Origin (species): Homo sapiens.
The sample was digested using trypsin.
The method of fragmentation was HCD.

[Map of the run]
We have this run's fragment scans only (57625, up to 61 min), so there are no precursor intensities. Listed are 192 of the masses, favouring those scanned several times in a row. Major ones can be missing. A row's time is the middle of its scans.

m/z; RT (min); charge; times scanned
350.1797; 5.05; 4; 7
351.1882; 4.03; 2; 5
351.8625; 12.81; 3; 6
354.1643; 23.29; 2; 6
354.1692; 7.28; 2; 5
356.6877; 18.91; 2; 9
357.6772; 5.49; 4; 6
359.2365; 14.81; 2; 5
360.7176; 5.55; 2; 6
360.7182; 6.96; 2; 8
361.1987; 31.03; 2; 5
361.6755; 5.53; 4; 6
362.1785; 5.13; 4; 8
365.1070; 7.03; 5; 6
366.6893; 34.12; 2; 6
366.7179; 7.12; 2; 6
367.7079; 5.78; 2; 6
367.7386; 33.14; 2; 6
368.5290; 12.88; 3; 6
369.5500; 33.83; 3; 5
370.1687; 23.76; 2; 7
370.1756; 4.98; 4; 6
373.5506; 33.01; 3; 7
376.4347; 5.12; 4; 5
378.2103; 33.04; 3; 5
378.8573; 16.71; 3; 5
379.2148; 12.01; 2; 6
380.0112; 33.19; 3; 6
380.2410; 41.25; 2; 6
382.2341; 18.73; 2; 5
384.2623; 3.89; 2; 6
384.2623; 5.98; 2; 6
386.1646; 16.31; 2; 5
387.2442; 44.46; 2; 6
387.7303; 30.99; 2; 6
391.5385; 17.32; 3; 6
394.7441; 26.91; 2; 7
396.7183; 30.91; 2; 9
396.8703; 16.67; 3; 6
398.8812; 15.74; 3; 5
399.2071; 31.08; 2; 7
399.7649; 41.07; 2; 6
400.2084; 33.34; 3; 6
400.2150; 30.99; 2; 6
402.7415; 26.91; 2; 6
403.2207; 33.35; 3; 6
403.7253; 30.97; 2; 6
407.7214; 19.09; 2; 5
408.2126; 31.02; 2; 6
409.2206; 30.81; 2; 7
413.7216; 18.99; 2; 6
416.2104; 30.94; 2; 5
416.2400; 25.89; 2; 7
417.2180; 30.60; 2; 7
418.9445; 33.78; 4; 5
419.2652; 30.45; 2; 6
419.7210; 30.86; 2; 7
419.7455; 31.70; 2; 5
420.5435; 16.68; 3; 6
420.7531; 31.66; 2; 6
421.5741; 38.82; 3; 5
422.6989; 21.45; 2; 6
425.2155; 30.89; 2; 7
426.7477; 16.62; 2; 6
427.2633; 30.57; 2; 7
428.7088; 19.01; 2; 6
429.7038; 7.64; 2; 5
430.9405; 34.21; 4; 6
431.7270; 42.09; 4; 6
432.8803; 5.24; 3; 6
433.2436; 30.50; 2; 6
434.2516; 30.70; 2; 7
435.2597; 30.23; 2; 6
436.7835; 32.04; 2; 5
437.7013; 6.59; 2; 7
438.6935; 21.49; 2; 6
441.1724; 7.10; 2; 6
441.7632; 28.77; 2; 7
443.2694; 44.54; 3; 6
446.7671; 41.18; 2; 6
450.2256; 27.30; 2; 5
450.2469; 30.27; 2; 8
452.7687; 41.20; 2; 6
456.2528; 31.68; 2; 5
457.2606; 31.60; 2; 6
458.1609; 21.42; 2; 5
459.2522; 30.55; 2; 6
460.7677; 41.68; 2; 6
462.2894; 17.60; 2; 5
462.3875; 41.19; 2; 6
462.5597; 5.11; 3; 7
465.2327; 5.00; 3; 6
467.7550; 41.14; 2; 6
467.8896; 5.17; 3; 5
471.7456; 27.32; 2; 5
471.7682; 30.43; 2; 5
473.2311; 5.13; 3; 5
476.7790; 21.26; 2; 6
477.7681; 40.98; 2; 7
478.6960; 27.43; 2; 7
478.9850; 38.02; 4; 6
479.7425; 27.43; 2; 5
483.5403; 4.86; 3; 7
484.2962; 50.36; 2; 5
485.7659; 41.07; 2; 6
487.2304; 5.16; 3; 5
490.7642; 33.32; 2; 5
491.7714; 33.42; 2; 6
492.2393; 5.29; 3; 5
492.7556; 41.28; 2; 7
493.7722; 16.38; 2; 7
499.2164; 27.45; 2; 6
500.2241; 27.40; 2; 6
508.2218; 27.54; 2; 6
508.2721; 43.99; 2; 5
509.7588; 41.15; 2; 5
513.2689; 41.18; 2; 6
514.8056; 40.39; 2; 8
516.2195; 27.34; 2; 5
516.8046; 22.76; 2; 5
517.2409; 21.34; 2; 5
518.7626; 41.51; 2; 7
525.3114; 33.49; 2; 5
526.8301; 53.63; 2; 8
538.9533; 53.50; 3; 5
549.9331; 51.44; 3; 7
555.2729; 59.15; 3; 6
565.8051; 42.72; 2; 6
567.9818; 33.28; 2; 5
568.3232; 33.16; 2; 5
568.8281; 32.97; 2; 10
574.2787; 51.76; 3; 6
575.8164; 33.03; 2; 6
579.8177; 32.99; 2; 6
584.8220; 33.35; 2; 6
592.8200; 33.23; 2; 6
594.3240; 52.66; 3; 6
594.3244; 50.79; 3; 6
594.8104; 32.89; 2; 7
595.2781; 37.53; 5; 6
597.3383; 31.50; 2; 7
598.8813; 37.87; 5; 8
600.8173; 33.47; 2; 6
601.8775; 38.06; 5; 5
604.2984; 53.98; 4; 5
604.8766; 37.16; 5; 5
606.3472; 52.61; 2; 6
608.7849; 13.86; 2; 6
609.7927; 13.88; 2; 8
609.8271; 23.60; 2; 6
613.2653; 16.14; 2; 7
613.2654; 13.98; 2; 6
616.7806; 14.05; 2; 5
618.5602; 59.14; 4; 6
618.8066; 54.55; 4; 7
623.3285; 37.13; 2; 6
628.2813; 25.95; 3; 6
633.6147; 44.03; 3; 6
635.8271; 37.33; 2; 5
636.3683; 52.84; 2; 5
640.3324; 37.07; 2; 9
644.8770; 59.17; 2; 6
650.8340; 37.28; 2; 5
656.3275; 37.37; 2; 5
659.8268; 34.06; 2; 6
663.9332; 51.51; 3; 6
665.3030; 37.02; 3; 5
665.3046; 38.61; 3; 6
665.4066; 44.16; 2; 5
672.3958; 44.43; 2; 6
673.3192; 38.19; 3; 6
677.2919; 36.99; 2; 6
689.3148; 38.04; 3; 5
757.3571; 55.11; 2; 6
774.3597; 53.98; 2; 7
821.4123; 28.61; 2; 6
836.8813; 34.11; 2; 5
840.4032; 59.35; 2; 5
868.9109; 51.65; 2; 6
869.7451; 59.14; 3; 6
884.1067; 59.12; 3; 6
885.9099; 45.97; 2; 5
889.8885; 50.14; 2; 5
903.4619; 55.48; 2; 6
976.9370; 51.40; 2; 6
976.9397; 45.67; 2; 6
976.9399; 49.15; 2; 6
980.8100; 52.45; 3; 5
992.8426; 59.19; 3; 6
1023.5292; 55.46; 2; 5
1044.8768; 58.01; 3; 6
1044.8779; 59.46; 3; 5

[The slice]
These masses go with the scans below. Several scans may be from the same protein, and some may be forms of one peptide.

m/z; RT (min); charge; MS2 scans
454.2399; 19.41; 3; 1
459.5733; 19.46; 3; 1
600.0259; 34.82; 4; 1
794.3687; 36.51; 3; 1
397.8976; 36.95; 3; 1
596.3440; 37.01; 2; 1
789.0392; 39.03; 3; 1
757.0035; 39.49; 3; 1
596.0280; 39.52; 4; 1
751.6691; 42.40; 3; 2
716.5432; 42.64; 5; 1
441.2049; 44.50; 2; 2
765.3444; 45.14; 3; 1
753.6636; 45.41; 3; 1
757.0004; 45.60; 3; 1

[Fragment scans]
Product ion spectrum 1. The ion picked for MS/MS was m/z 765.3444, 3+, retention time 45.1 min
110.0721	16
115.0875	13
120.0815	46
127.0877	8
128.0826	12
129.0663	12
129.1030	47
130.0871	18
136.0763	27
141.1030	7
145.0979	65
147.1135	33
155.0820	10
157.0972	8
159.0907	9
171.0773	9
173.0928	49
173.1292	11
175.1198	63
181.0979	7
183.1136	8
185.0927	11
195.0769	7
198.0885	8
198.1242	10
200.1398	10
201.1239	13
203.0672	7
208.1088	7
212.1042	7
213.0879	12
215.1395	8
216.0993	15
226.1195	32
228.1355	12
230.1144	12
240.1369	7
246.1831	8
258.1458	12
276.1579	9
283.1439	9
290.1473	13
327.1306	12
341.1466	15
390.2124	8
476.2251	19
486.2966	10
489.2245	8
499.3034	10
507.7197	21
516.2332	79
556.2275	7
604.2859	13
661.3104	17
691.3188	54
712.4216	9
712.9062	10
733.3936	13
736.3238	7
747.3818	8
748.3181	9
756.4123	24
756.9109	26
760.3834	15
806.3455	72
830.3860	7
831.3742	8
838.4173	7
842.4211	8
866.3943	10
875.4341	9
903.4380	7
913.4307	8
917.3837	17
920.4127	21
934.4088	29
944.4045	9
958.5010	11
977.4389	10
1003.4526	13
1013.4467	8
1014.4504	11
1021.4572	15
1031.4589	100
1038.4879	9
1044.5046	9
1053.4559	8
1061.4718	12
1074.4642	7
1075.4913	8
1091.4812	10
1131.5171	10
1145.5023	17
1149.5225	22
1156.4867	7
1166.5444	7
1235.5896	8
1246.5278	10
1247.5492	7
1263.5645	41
Call: TAFFH(+57.02)VC(+57.02)TQNPQDSQWDR
Estimated probability: 70%
Alternative assignments: something unlisted [30%]
From: Cyclic GMP-AMP synthase (CGAS, Q8N884), if the peptide is right
Peak identities: 175.1198: y1, 290.1473: y2, 476.2251: y3, 604.2859: y4, 691.3188: y5, 806.3455: y6, 934.4088: y7, 1031.4589: y8, 516.2332: y8²⁺, 1145.5023: y9, 1061.4718: y16²⁺, 173.0928: b2, 661.3104: b5, 760.3834: b6, 920.4127: b7, 1021.4572: b8, 1149.5225: b9, 1263.5645: b10, 917.3837: y7-NH3, 1013.4467: y8-H2O, 507.7197: y8-NH3²⁺, 155.0820: b2-H2O, 1003.4526: b8-H2O, 1131.5171: b9-H2O, 1246.5278: b10-NH3, 736.3238: b12-NH3²⁺, 145.0979: a2, 198.0885: internal SQ-H2O, 198.1242: internal PQ-CO, 203.0672: internal DS, 212.1042: internal NP, 216.0993: internal SQ, 226.1195: internal PQ, 230.1144: internal TQ, 341.1466: internal PQD, 489.2245: internal FFH(+57.02), 110.0721: imm(H), 120.0815: imm(F), 159.0907: imm(W)

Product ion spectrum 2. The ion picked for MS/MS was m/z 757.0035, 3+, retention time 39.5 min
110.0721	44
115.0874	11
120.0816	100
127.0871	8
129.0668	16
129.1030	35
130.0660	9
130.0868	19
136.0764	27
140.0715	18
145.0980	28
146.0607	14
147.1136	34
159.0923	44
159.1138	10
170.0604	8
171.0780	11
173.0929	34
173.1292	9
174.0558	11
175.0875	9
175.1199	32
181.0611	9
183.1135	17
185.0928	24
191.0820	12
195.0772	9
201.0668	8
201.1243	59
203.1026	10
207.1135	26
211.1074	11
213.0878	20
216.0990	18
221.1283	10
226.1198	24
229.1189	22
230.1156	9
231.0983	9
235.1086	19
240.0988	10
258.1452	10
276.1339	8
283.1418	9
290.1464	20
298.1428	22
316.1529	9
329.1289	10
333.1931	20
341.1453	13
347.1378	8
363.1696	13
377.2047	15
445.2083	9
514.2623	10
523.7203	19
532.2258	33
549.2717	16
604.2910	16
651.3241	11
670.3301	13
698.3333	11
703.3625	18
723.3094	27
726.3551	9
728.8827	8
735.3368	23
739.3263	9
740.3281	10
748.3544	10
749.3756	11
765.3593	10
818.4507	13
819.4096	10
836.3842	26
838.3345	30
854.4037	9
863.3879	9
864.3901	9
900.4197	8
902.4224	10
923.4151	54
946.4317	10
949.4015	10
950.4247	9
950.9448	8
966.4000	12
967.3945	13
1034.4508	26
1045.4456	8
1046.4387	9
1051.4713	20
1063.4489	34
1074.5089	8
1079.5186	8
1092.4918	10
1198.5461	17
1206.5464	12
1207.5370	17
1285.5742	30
Call: TAFFHVC(+57.02)TQNPQDSQW(+31.99)DR
Estimated probability: 85%
Alternative assignments: something unlisted [15%]
From: Cyclic GMP-AMP synthase (CGAS, Q8N884)
Peak identities: 175.1199: y1, 290.1464: y2, 723.3094: y5, 838.3345: y6, 966.4000: y7, 1063.4489: y8, 532.2258: y8²⁺, 173.0929: b2, 604.2910: b5, 703.3625: b6, 863.3879: b7, 1092.4918: b9, 1206.5464: b10, 1045.4456: y8-H2O, 523.7203: y8-NH3²⁺, 946.4317: b8-H2O, 1285.5742: b11-H2O, 145.0980: a2, 341.1453: internal PQD, 110.0721: imm(H), 120.0816: imm(F), 159.0923: imm(W), 864.3901: b7 isotope

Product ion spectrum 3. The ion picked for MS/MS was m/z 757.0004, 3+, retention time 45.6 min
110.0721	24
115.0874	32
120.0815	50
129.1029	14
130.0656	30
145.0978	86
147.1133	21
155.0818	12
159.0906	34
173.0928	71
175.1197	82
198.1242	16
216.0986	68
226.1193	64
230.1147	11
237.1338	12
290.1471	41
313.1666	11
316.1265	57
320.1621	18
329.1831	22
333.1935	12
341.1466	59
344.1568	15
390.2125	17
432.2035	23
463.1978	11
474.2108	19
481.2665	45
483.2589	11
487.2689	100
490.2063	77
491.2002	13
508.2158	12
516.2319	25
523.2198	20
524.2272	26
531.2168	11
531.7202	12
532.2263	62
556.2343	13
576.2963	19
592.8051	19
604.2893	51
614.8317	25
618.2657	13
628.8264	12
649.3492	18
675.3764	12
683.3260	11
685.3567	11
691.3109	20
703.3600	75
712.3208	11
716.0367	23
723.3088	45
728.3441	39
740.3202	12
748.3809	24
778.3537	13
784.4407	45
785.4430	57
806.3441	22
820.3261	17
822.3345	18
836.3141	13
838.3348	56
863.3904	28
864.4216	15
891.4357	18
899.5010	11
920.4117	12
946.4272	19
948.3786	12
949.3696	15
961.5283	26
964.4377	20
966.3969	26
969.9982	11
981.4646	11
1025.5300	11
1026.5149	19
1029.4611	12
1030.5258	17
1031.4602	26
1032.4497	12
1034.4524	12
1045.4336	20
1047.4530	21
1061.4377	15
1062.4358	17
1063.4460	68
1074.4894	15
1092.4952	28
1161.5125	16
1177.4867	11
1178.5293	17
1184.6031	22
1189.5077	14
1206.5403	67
Same precursor as scan 2, but 6 min later. Recurring here: scan 2's b10, y1, y2, y5, y6, y7, y8 and y8²⁺.
Call: TAFFHVC(+57.02)TQNPQDSQW(+31.99)DR
Estimated probability: 90%
From: Cyclic GMP-AMP synthase (CGAS, Q8N884)
Peak identities: 175.1197: y1, 290.1471: y2, 508.2158: y3, 723.3088: y5, 838.3348: y6, 966.3969: y7, 1063.4460: y8, 532.2263: y8²⁺, 1177.4867: y9, 173.0928: b2, 320.1621: b3, 604.2893: b5, 703.3600: b6, 863.3904: b7, 432.2035: b7²⁺, 964.4377: b8, 1092.4952: b9, 1206.5403: b10, 490.2063: y3-H2O, 618.2657: y4-H2O, 820.3261: y6-H2O, 948.3786: y7-H2O, 949.3696: y7-NH3, 1045.4336: y8-H2O, 523.2198: y8-H2O²⁺, 155.0818: b2-H2O, 946.4272: b8-H2O, 1074.4894: b9-H2O, 1189.5077: b10-NH3, 145.0978: a2, 576.2963: a5, 198.1242: internal PQ-CO, 216.0986: internal SQ, 226.1193: internal PQ, 230.1147: internal TQ, 237.1338: internal HV, 341.1466: internal PQD, 344.1568: internal TQN, 556.2343: internal PQDSQ, 110.0721: imm(H), 120.0815: imm(F), 159.0906: imm(W)

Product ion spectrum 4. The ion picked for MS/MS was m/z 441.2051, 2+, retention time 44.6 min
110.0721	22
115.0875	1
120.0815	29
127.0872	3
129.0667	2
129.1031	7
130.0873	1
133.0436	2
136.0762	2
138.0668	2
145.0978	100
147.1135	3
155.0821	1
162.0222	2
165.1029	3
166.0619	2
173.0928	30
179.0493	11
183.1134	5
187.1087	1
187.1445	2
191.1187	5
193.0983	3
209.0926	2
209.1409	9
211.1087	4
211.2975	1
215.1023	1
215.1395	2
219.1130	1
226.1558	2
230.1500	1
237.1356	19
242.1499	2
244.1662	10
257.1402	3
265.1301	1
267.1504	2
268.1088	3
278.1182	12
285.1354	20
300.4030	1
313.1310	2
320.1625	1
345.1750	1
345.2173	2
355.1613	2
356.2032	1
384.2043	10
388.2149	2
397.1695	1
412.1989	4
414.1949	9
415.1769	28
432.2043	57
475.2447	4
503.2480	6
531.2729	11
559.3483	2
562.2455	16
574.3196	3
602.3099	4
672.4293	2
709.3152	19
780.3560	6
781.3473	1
Call: TAFFHVC(+57.02)
Estimated probability: 99%
From: Cyclic GMP-AMP synthase (CGAS, Q8N884)
Peak identities: 179.0493: y1, 278.1182: y2, 415.1769: y3, 562.2455: y4, 709.3152: y5, 355.1613: y5²⁺, 780.3560: y6, 173.0928: b2, 320.1625: b3, 397.1695: y3-H2O, 155.0821: b2-H2O, 145.0978: a2, 191.1187: internal AF-CO, 209.1409: internal HV-CO, 219.1130: internal AF, 237.1356: internal HV, 257.1402: internal FH-CO, 285.1354: internal FH, 384.2043: internal FHV, 432.2043: internal FFH, 531.2729: internal FFHV, 110.0721: imm(H), 120.0815: imm(F), 133.0436: imm(C(cam))

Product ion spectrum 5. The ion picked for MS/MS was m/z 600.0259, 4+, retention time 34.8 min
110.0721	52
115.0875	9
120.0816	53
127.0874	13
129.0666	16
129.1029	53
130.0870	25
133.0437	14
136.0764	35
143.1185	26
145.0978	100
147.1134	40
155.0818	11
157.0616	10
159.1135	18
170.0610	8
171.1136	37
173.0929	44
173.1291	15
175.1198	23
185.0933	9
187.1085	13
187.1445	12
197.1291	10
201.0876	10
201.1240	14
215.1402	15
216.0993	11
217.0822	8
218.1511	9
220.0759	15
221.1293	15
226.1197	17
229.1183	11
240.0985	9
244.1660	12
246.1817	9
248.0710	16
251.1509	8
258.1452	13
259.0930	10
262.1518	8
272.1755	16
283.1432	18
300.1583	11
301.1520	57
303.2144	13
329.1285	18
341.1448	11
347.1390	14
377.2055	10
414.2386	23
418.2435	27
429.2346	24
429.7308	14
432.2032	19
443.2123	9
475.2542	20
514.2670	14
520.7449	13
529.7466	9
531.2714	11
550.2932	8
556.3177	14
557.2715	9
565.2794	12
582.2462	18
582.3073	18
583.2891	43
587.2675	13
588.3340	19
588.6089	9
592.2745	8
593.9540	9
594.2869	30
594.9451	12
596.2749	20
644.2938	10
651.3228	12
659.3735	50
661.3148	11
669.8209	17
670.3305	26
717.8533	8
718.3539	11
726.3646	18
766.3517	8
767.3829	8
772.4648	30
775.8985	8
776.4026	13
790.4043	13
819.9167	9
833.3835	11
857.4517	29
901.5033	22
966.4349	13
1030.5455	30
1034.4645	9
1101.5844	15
Call: TAFFHVC(+57.02)TQNPQDSQW(+31.99)DRK
Estimated probability: 35%
Alternative assignments: something unlisted [65%]
From: Cyclic GMP-AMP synthase (CGAS, Q8N884), if the peptide is right
Peak identities: 147.1134: y1, 303.2144: y2, 418.2435: y3, 966.4349: y7, 596.2749: y9²⁺, 644.2938: y15³⁺, 173.0929: b2, 432.2032: b7²⁺, 129.1029: y1-H2O, 130.0870: y1-NH3, 833.3835: y6-H2O, 587.2675: y9-H2O²⁺, 155.0818: b2-H2O, 145.0978: a2, 341.1448: internal PQD, 531.2714: internal FFHV, 110.0721: imm(H), 120.0816: imm(F), 133.0437: imm(C(cam))

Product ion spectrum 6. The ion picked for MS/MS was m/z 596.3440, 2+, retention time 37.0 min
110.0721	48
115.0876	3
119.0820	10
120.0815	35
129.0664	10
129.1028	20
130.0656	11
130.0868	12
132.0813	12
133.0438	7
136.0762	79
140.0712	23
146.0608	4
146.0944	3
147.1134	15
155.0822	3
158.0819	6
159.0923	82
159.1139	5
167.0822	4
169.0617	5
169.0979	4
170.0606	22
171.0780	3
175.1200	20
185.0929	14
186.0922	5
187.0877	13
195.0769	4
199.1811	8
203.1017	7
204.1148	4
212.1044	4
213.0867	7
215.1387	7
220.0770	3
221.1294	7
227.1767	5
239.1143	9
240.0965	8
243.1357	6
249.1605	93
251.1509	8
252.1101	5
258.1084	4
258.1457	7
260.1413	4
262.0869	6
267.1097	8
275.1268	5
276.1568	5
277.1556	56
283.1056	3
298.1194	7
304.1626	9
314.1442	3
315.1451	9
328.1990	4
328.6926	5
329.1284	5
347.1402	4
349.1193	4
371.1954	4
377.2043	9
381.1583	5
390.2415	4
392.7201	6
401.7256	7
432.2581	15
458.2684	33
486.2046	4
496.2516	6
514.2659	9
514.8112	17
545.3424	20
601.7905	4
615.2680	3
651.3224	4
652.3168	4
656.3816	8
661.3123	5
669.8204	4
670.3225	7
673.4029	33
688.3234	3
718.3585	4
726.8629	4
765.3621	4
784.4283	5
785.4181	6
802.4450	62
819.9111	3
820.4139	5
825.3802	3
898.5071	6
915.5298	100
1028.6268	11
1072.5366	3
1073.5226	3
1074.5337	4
Call: YLLEQLKER
Estimated probability: 99%
From: Cyclic GMP-AMP synthase (CGAS, Q8N884)
Peak identities: 175.1200: y1, 304.1626: y2, 432.2581: y3, 545.3424: y4, 673.4029: y5, 802.4450: y6, 401.7256: y6²⁺, 915.5298: y7, 458.2684: y7²⁺, 514.8112: y8²⁺, 277.1556: b2, 390.2415: b3, 656.3816: y5-NH3, 328.1990: y5-H2O²⁺, 328.6926: y5-NH3²⁺, 784.4283: y6-H2O, 785.4181: y6-NH3, 392.7201: y6-H2O²⁺, 898.5071: y7-NH3, 249.1605: a2, 199.1811: internal LL-CO, 215.1387: internal LE-CO, 227.1767: internal LL, 240.0965: internal EQ-H2O, 243.1357: internal LE, 258.1084: internal EQ, 258.1457: internal KE, 371.1954: internal LEQ, 136.0762: imm(Y)

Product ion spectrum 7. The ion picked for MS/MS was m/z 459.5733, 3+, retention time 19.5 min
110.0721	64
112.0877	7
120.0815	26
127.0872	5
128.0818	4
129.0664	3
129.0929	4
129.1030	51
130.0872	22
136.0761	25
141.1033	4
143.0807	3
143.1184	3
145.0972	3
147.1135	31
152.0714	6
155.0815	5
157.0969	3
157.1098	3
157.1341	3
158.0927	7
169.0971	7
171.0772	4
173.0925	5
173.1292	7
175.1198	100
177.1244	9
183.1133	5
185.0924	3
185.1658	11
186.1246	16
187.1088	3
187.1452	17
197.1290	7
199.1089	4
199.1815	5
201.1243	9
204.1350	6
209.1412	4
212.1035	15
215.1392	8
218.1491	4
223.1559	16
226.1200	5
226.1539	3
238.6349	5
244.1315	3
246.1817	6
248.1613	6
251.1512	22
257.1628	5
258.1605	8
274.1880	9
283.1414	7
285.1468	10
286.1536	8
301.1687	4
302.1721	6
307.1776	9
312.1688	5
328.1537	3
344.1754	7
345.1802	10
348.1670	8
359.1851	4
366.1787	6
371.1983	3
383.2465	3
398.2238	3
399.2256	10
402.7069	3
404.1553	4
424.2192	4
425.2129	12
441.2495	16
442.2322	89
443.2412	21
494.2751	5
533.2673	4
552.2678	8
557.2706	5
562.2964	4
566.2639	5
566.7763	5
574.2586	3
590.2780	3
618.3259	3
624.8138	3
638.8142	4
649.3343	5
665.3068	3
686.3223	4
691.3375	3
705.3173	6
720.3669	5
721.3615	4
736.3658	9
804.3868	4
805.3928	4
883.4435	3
Call: HLDKFSSYH(+15.99)VK
Estimated probability: 70%
Alternative assignments: something unlisted [30%]
From: Cyclic GMP-AMP synthase (CGAS, Q8N884), if the peptide is right
Peak identities: 147.1135: y1, 246.1817: y2, 562.2964: y4, 649.3343: y5, 736.3658: y6, 883.4435: y7, 251.1512: b2, 366.1787: b3, 494.2751: b4, 566.2639: b9²⁺, 129.1030: y1-H2O, 130.0872: y1-NH3, 348.1670: b3-H2O, 238.6349: b4-H2O²⁺, 312.1688: b5-H2O²⁺, 223.1559: a2, 404.1553: internal SYH(+15.99), 110.0721: imm(H), 120.0815: imm(F), 136.0761: imm(Y)

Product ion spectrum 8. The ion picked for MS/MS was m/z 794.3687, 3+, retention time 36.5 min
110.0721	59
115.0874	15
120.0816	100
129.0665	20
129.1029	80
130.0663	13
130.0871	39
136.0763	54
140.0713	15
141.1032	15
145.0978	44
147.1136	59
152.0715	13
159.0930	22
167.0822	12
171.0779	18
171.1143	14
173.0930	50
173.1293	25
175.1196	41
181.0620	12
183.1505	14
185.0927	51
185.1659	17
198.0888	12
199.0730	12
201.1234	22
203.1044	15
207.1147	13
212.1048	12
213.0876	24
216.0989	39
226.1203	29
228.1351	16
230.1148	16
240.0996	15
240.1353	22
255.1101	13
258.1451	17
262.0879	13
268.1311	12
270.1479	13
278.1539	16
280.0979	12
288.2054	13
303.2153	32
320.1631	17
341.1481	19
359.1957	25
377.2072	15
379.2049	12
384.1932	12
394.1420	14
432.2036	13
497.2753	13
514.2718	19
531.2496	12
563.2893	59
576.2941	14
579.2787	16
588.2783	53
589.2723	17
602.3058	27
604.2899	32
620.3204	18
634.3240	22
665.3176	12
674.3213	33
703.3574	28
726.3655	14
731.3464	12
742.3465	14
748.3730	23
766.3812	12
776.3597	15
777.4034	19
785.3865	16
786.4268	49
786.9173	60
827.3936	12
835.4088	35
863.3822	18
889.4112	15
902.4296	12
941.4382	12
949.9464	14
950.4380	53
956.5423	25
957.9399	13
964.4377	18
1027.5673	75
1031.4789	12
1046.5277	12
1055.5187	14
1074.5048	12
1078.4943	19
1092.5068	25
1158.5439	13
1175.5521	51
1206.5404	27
Against scan 2, the neutral mass is about 112.10 Da heavier. Shared peaks include scan 2's b2, b5, b6, b7, b9 and b10. Shifted by that mass, divided by the ion's charge: that scan's y5 to 835.4088 (y6 here), y6 to 950.4380 (y7 here), y7 to 1078.4943 (y8 here), y8 to 1175.5521 (y9 here), y8²⁺ to 588.2783 (y9²⁺ here).
Call: TAFFHVC(+57.02)TQNPQDSQW(+15.99)DRK
Estimated probability: 75%
Alternative assignments: something unlisted [25%]
From: Cyclic GMP-AMP synthase (CGAS, Q8N884), if the peptide is right
Peak identities: 147.1136: y1, 303.2153: y2, 620.3204: y4, 748.3730: y5, 835.4088: y6, 950.4380: y7, 1078.4943: y8, 1175.5521: y9, 588.2783: y9²⁺, 889.4112: y14²⁺, 957.9399: y15²⁺, 1031.4789: y16²⁺, 173.0930: b2, 320.1631: b3, 604.2899: b5, 703.3574: b6, 863.3822: b7, 432.2036: b7²⁺, 964.4377: b8, 1092.5068: b9, 1206.5404: b10, 129.1029: y1-H2O, 130.0871: y1-NH3, 602.3058: y4-H2O, 731.3464: y5-NH3, 579.2787: y9-H2O²⁺, 1074.5048: b9-H2O, 145.0978: a2, 576.2941: a5, 341.1481: internal PQD, 110.0721: imm(H), 120.0816: imm(F), 159.0930: imm(W)

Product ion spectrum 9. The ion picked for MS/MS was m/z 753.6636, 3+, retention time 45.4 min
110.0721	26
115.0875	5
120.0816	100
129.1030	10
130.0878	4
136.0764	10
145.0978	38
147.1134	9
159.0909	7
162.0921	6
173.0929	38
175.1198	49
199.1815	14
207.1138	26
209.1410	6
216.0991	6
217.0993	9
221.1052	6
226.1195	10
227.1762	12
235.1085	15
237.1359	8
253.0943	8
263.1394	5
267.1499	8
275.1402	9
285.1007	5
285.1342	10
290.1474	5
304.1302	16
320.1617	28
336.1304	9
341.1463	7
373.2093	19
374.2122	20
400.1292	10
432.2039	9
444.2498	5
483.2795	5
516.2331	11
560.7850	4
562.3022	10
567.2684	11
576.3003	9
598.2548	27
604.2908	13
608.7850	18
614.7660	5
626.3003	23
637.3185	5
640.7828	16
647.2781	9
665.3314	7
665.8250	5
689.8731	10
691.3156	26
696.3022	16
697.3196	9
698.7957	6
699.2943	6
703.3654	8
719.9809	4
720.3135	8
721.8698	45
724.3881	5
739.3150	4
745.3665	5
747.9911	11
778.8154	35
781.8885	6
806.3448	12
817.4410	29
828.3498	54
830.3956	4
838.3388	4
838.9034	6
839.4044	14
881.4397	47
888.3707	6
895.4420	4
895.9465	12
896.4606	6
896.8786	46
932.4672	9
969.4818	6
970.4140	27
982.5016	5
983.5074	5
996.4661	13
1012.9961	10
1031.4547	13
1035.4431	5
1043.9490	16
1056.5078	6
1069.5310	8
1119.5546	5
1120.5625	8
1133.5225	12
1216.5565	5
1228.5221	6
Call: no confident match

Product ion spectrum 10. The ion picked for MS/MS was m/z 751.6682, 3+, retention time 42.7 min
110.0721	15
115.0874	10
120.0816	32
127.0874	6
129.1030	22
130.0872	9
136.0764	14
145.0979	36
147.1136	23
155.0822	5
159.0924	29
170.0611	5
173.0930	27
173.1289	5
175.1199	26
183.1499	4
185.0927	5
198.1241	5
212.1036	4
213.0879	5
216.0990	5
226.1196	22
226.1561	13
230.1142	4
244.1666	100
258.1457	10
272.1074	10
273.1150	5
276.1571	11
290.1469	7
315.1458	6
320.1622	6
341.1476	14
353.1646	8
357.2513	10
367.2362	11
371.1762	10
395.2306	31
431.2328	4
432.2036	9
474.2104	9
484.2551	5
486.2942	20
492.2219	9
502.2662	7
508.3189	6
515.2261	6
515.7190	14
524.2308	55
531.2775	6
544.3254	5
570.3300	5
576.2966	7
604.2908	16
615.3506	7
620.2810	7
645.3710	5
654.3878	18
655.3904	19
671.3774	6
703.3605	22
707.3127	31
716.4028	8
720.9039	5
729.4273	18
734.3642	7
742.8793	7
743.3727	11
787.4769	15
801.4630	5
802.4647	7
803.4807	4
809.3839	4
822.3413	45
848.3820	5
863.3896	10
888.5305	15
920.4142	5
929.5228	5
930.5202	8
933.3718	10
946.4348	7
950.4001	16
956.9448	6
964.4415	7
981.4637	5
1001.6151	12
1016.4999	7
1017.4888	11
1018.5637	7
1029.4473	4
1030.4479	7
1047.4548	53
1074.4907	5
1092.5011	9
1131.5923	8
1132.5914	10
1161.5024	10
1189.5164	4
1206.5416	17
Against scan 3, the neutral mass is about 16.00 Da lighter. Shared peaks include that scan's b6, b7, b7²⁺, b8, b9, b10, y1 and y2. Moved by the same mass: that scan's y3 to 492.2219, y5 to 707.3127, y6 to 822.3413, y7 to 950.4001, y8 to 1047.4548.
Call: TAFFHVC(+57.02)TQNPQDSQW(+15.99)DR
Estimated probability: 90%
From: Cyclic GMP-AMP synthase (CGAS, Q8N884)
Peak identities: 175.1199: y1, 290.1469: y2, 492.2219: y3, 620.2810: y4, 707.3127: y5, 822.3413: y6, 950.4001: y7, 1047.4548: y8, 524.2308: y8²⁺, 1161.5024: y9, 173.0930: b2, 320.1622: b3, 604.2908: b5, 703.3605: b6, 863.3896: b7, 432.2036: b7²⁺, 964.4415: b8, 1092.5011: b9, 1206.5416: b10, 474.2104: y3-H2O, 933.3718: y7-NH3, 1029.4473: y8-H2O, 515.2261: y8-H2O²⁺, 515.7190: y8-NH3²⁺, 155.0822: b2-H2O, 946.4348: b8-H2O, 1074.4907: b9-H2O, 1189.5164: b10-NH3, 145.0979: a2, 576.2966: a5, 198.1241: internal PQ-CO, 212.1036: internal NP, 216.0990: internal SQ, 226.1196: internal PQ, 230.1142: internal TQ, 341.1476: internal PQD, 531.2775: internal FFHV, 110.0721: imm(H), 120.0816: imm(F), 159.0924: imm(W)

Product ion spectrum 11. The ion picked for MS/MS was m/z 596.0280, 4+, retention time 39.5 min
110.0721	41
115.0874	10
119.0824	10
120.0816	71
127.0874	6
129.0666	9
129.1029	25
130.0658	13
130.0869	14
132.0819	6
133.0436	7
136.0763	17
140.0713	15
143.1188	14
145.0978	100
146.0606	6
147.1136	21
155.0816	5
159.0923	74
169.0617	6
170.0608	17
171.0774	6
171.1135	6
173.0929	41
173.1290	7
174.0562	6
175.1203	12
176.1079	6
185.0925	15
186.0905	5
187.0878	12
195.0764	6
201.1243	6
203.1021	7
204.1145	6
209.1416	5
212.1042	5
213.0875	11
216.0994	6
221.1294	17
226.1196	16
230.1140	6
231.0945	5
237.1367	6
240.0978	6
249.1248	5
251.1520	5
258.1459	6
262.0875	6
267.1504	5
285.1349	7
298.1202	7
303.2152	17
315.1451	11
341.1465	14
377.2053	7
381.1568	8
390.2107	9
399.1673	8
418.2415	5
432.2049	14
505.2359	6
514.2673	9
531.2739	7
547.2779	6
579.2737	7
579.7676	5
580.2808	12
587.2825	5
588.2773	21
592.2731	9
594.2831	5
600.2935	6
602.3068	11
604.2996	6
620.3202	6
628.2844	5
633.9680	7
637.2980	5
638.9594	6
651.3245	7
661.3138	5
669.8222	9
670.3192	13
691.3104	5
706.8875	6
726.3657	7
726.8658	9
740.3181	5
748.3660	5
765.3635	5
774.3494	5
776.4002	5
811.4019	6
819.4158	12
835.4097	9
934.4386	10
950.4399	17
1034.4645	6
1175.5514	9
Relative to scan 10, the neutral mass is about 128.10 Da heavier. The peaks in common include that scan's b2, b5 and b7²⁺. Shifted by that mass: scan 10's y1 to 303.2152 (y2 here), y2 to 418.2415 (y3 here), y3 to 620.3202 (y4 here), y4 to 748.3660 (y5 here), y5 to 835.4097 (y6 here).
Call: TAFFHVC(+57.02)TQNPQDSQW(+15.99)DRK
Estimated probability: 90%
From: Cyclic GMP-AMP synthase (CGAS, Q8N884)
Peak identities: 147.1136: y1, 303.2152: y2, 418.2415: y3, 620.3202: y4, 748.3660: y5, 835.4097: y6, 950.4399: y7, 1175.5514: y9, 588.2773: y9²⁺, 638.9594: y15³⁺, 173.0929: b2, 604.2996: b5, 432.2049: b7²⁺, 129.1029: y1-H2O, 130.0869: y1-NH3, 602.3068: y4-H2O, 579.2737: y9-H2O²⁺, 579.7676: y9-NH3²⁺, 155.0816: b2-H2O, 145.0978: a2, 209.1416: internal HV-CO, 212.1042: internal NP, 216.0994: internal SQ, 226.1196: internal PQ, 230.1140: internal TQ, 237.1367: internal HV, 262.0875: internal C(+57.02)T, 285.1349: internal FH, 341.1465: internal PQD, 531.2739: internal FFHV, 110.0721: imm(H), 120.0816: imm(F), 133.0436: imm(C(cam)), 159.0923: imm(W)

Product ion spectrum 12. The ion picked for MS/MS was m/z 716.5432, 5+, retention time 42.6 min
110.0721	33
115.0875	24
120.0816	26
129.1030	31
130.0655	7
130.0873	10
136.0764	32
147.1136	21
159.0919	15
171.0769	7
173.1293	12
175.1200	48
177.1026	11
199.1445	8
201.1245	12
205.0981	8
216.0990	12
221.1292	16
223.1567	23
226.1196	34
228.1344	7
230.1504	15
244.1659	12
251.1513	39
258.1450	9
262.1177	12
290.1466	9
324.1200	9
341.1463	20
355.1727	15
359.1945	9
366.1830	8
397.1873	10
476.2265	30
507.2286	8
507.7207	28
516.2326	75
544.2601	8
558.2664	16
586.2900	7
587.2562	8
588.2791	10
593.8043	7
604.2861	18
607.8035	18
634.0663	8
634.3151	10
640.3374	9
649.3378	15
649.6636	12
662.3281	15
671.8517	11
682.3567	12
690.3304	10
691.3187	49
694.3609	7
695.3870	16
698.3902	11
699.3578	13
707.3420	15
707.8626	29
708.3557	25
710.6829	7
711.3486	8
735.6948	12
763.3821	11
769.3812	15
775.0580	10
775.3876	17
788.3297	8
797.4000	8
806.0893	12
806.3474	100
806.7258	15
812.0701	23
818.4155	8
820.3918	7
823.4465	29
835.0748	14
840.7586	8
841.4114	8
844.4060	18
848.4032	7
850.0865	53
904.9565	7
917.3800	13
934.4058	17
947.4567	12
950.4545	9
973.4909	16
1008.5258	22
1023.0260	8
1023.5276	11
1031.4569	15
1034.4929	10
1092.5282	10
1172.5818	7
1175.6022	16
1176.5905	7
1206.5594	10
Call: HLDKFSSYHVKTAFFHVC(+57.02)TQNPQDSQWDR
Estimated probability: 99%
From: Cyclic GMP-AMP synthase (CGAS, Q8N884)
Peak identities: 175.1200: y1, 290.1466: y2, 476.2265: y3, 604.2861: y4, 691.3187: y5, 806.3474: y6, 934.4058: y7, 1031.4569: y8, 516.2326: y8²⁺, 251.1513: b2, 366.1830: b3, 558.2664: b9²⁺, 607.8035: b10²⁺, 671.8517: b11²⁺, 904.9565: b15²⁺, 973.4909: b16²⁺, 649.3378: b16³⁺, 1023.0260: b17²⁺, 682.3567: b17³⁺, 735.6948: b18³⁺, 769.3812: b19³⁺, 812.0701: b20³⁺, 850.0865: b21³⁺, 587.2562: y4-NH3, 788.3297: y6-H2O, 917.3800: y7-NH3, 507.2286: y8-H2O²⁺, 507.7207: y8-NH3²⁺, 711.3486: b6-NH3, 797.4000: b7-H2O, 223.1567: a2, 216.0990: internal SQ, 226.1196: internal PQ, 230.1504: internal KT, 341.1463: internal PQD, 110.0721: imm(H), 120.0816: imm(F), 136.0764: imm(Y), 159.0919: imm(W), 1023.5276: b17²⁺ isotope

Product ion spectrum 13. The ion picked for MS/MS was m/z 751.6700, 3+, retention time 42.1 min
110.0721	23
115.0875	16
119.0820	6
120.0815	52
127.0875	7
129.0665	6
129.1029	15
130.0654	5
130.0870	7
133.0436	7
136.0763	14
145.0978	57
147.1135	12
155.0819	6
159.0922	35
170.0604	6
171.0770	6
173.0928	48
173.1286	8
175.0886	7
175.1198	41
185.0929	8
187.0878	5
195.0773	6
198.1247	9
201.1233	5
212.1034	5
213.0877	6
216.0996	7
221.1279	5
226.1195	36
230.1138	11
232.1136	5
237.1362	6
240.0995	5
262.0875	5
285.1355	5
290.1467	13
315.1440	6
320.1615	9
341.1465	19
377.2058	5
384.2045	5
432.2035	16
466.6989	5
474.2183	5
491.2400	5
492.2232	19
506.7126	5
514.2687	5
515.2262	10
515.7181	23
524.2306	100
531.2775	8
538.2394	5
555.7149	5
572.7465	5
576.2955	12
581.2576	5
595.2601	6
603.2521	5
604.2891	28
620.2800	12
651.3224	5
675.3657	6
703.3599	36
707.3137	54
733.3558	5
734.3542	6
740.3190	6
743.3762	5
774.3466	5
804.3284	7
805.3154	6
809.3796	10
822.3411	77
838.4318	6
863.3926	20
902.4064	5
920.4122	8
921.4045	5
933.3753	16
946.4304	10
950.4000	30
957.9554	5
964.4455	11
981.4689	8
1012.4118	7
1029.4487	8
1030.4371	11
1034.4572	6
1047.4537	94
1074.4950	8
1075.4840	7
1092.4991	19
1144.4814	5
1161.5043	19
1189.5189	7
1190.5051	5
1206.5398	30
Same precursor as scan 10. Recurring here: that scan's y3, y4, y5, y6, y7, y8, y8²⁺ and y9.
Call: TAFFHVC(+57.02)TQNPQDSQW(+15.99)DR
Estimated probability: 90%
From: Cyclic GMP-AMP synthase (CGAS, Q8N884)
Peak identities: 175.1198: y1, 290.1467: y2, 492.2232: y3, 620.2800: y4, 707.3137: y5, 822.3411: y6, 950.4000: y7, 1047.4537: y8, 524.2306: y8²⁺, 1161.5043: y9, 581.2576: y9²⁺, 173.0928: b2, 320.1615: b3, 604.2891: b5, 703.3599: b6, 863.3926: b7, 432.2035: b7²⁺, 964.4455: b8, 1092.4991: b9, 1206.5398: b10, 603.2521: y4-NH3, 804.3284: y6-H2O, 805.3154: y6-NH3, 933.3753: y7-NH3, 466.6989: y7-H2O²⁺, 1029.4487: y8-H2O, 1030.4371: y8-NH3, 515.2262: y8-H2O²⁺, 515.7181: y8-NH3²⁺, 1144.4814: y9-NH3, 155.0819: b2-H2O, 946.4304: b8-H2O, 1074.4950: b9-H2O, 538.2394: b9-NH3²⁺, 1189.5189: b10-NH3, 595.2601: b10-NH3²⁺, 145.0978: a2, 576.2955: a5, 675.3657: a6, 198.1247: internal PQ-CO, 212.1034: internal NP, 216.0996: internal SQ, 226.1195: internal PQ, 230.1138: internal TQ, 237.1362: internal HV, 262.0875: internal C(+57.02)T, 285.1355: internal FH, 341.1465: internal PQD, 384.2045: internal FHV, 531.2775: internal FFHV, 110.0721: imm(H), 120.0815: imm(F), 133.0436: imm(C(cam)), 159.0922: imm(W)

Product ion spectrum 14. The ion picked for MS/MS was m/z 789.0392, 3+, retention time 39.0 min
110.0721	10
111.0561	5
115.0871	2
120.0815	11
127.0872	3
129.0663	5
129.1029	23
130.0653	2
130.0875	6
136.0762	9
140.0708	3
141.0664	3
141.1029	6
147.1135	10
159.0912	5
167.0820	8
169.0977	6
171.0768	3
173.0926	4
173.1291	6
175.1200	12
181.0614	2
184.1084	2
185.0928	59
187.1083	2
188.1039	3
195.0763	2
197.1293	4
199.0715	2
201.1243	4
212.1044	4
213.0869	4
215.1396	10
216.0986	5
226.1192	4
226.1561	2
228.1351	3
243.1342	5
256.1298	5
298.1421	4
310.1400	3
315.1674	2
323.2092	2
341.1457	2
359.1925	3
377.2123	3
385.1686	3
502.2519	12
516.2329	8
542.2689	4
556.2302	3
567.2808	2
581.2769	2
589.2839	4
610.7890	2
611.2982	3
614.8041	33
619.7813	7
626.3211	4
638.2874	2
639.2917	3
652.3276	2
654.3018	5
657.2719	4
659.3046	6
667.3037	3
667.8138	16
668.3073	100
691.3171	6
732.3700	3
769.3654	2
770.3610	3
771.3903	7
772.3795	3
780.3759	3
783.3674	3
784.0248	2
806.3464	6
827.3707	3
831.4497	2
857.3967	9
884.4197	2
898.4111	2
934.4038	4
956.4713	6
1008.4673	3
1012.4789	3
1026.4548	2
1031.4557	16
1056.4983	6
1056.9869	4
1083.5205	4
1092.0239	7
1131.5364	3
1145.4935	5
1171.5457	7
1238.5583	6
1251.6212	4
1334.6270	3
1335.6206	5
Relative to scan 12, the neutral mass is about 1213.58 Da lighter. Shared peaks include scan 12's y1, y5, y6, y7, y8 and y8²⁺.
Call: KTAFFHVC(+57.02)TQNPQDSQWDR
Estimated probability: 90%
From: Cyclic GMP-AMP synthase (CGAS, Q8N884)
Peak identities: 175.1200: y1, 691.3171: y5, 806.3464: y6, 934.4038: y7, 1031.4557: y8, 516.2329: y8²⁺, 1145.4935: y9, 732.3700: b6, 831.4497: b7, 610.7890: b10²⁺, 1334.6270: b11, 667.8138: b11²⁺, 780.3759: b13²⁺, 659.3046: b11-NH3²⁺, 783.3674: p-NH3³⁺, 110.0721: imm(H), 120.0815: imm(F), 159.0912: imm(W), 1335.6206: b11 isotope

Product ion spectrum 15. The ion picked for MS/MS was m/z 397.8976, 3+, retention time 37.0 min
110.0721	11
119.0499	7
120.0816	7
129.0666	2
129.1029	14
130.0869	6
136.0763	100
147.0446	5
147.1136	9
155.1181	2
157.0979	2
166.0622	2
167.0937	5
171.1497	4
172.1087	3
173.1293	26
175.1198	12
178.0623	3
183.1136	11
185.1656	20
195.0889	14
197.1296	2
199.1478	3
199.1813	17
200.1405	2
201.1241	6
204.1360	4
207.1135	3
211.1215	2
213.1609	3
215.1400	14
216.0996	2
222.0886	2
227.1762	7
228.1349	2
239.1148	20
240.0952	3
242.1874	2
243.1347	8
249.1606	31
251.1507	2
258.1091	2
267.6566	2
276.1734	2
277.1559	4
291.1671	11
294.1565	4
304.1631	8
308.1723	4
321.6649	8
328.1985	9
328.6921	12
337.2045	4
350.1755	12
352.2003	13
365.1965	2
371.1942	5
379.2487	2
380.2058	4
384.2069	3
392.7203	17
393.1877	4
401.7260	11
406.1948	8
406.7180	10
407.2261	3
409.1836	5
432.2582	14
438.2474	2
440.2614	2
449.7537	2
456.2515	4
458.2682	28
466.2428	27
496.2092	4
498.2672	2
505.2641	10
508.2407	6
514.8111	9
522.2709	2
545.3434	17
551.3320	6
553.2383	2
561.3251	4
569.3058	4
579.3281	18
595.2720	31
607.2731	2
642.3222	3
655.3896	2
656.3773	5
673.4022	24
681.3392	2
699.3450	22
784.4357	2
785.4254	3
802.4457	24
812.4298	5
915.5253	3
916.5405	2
The same neutral mass as scan 6, in a different charge state and at about the same time. Recurring here: scan 6's y3, y4, y5, y6, y6²⁺, y7, y7²⁺ and y8²⁺.
Call: YLLEQLKER
Estimated probability: 99%
From: Cyclic GMP-AMP synthase (CGAS, Q8N884)
Peak identities: 175.1198: y1, 304.1631: y2, 432.2582: y3, 545.3434: y4, 673.4022: y5, 337.2045: y5²⁺, 802.4457: y6, 401.7260: y6²⁺, 915.5253: y7, 458.2682: y7²⁺, 514.8111: y8²⁺, 277.1559: b2, 655.3896: y5-H2O, 656.3773: y5-NH3, 328.1985: y5-H2O²⁺, 328.6921: y5-NH3²⁺, 784.4357: y6-H2O, 785.4254: y6-NH3, 392.7203: y6-H2O²⁺, 449.7537: y7-NH3²⁺, 249.1606: a2, 371.1942: internal LEQ, 136.0763: imm(Y)

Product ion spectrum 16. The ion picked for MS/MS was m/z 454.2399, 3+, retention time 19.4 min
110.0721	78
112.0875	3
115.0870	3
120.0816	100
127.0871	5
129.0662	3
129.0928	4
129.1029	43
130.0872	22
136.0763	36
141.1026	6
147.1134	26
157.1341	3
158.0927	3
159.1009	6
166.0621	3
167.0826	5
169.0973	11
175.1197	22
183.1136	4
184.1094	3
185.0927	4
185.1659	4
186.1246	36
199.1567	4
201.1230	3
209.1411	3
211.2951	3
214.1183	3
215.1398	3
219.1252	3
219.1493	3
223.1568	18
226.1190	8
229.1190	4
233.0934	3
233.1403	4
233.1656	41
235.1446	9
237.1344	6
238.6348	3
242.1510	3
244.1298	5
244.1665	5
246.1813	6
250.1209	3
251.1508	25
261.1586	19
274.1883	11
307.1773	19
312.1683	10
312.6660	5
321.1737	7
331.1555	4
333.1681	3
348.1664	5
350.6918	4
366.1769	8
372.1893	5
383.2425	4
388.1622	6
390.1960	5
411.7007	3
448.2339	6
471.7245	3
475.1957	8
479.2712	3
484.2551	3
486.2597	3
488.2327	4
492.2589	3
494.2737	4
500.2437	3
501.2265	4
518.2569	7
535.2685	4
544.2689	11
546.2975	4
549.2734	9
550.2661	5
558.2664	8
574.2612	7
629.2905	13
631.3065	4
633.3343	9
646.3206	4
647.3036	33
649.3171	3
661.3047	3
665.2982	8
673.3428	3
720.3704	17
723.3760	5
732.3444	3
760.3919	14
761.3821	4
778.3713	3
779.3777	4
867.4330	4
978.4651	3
Relative to scan 12, this peptide measures about 2217.98 Da lighter. Recurring here: scan 12's b2, b3 and b9²⁺.
Call: HLDKFSSYHVK
Estimated probability: 99%
From: Cyclic GMP-AMP synthase (CGAS, Q8N884)
Peak identities: 147.1134: y1, 246.1813: y2, 383.2425: y3, 546.2975: y4, 633.3343: y5, 720.3704: y6, 867.4330: y7, 251.1508: b2, 366.1769: b3, 494.2737: b4, 321.1737: b5²⁺, 978.4651: b8, 558.2664: b9²⁺, 129.1029: y1-H2O, 130.0872: y1-NH3, 233.1403: b2-H2O, 348.1664: b3-H2O, 238.6348: b4-H2O²⁺, 312.1683: b5-H2O²⁺, 312.6660: b5-NH3²⁺, 223.1568: a2, 448.2339: p-H2O³⁺, 201.1230: internal LD-CO, 209.1411: internal HV-CO, 229.1190: internal LD, 237.1344: internal HV, 244.1298: internal DK, 388.1622: internal SYH, 475.1957: internal SSYH, 110.0721: imm(H), 120.0816: imm(F), 136.0763: imm(Y)

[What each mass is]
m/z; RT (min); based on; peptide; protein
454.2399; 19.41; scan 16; HLDKFSSYHVK; CGAS
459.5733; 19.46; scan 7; HLDKFSSYH(+15.99)VK (uncertain); CGAS, if the peptide is right
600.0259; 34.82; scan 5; TAFFHVC(+57.02)TQNPQDSQW(+31.99)DRK (only a guess); CGAS, if the peptide is right
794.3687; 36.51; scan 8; TAFFHVC(+57.02)TQNPQDSQW(+15.99)DRK (uncertain); CGAS, if the peptide is right
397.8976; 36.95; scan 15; YLLEQLKER; CGAS
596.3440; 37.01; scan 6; YLLEQLKER; CGAS
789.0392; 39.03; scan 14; KTAFFHVC(+57.02)TQNPQDSQWDR; CGAS
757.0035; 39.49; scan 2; TAFFHVC(+57.02)TQNPQDSQW(+31.99)DR; CGAS
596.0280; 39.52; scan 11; TAFFHVC(+57.02)TQNPQDSQW(+15.99)DRK; CGAS
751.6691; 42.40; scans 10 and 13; TAFFHVC(+57.02)TQNPQDSQW(+15.99)DR; CGAS
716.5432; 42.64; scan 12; HLDKFSSYHVKTAFFHVC(+57.02)TQNPQDSQWDR; CGAS
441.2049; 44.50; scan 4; TAFFHVC(+57.02); CGAS
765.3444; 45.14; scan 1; TAFFH(+57.02)VC(+57.02)TQNPQDSQWDR (uncertain); CGAS, if the peptide is right
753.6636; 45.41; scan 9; unlabelled; -
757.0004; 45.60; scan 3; TAFFHVC(+57.02)TQNPQDSQW(+31.99)DR; CGAS

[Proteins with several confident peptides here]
- Scans 2, 3, 4, 6, 10, 11, 12, 13, 14, 15 and 16: 7 peptides of Cyclic GMP-AMP synthase (CGAS, Q8N884). These scans cover residues 415-423 and 429-458 of its 522 residues. Scans 1, 5, 7 and 8 may belong here too.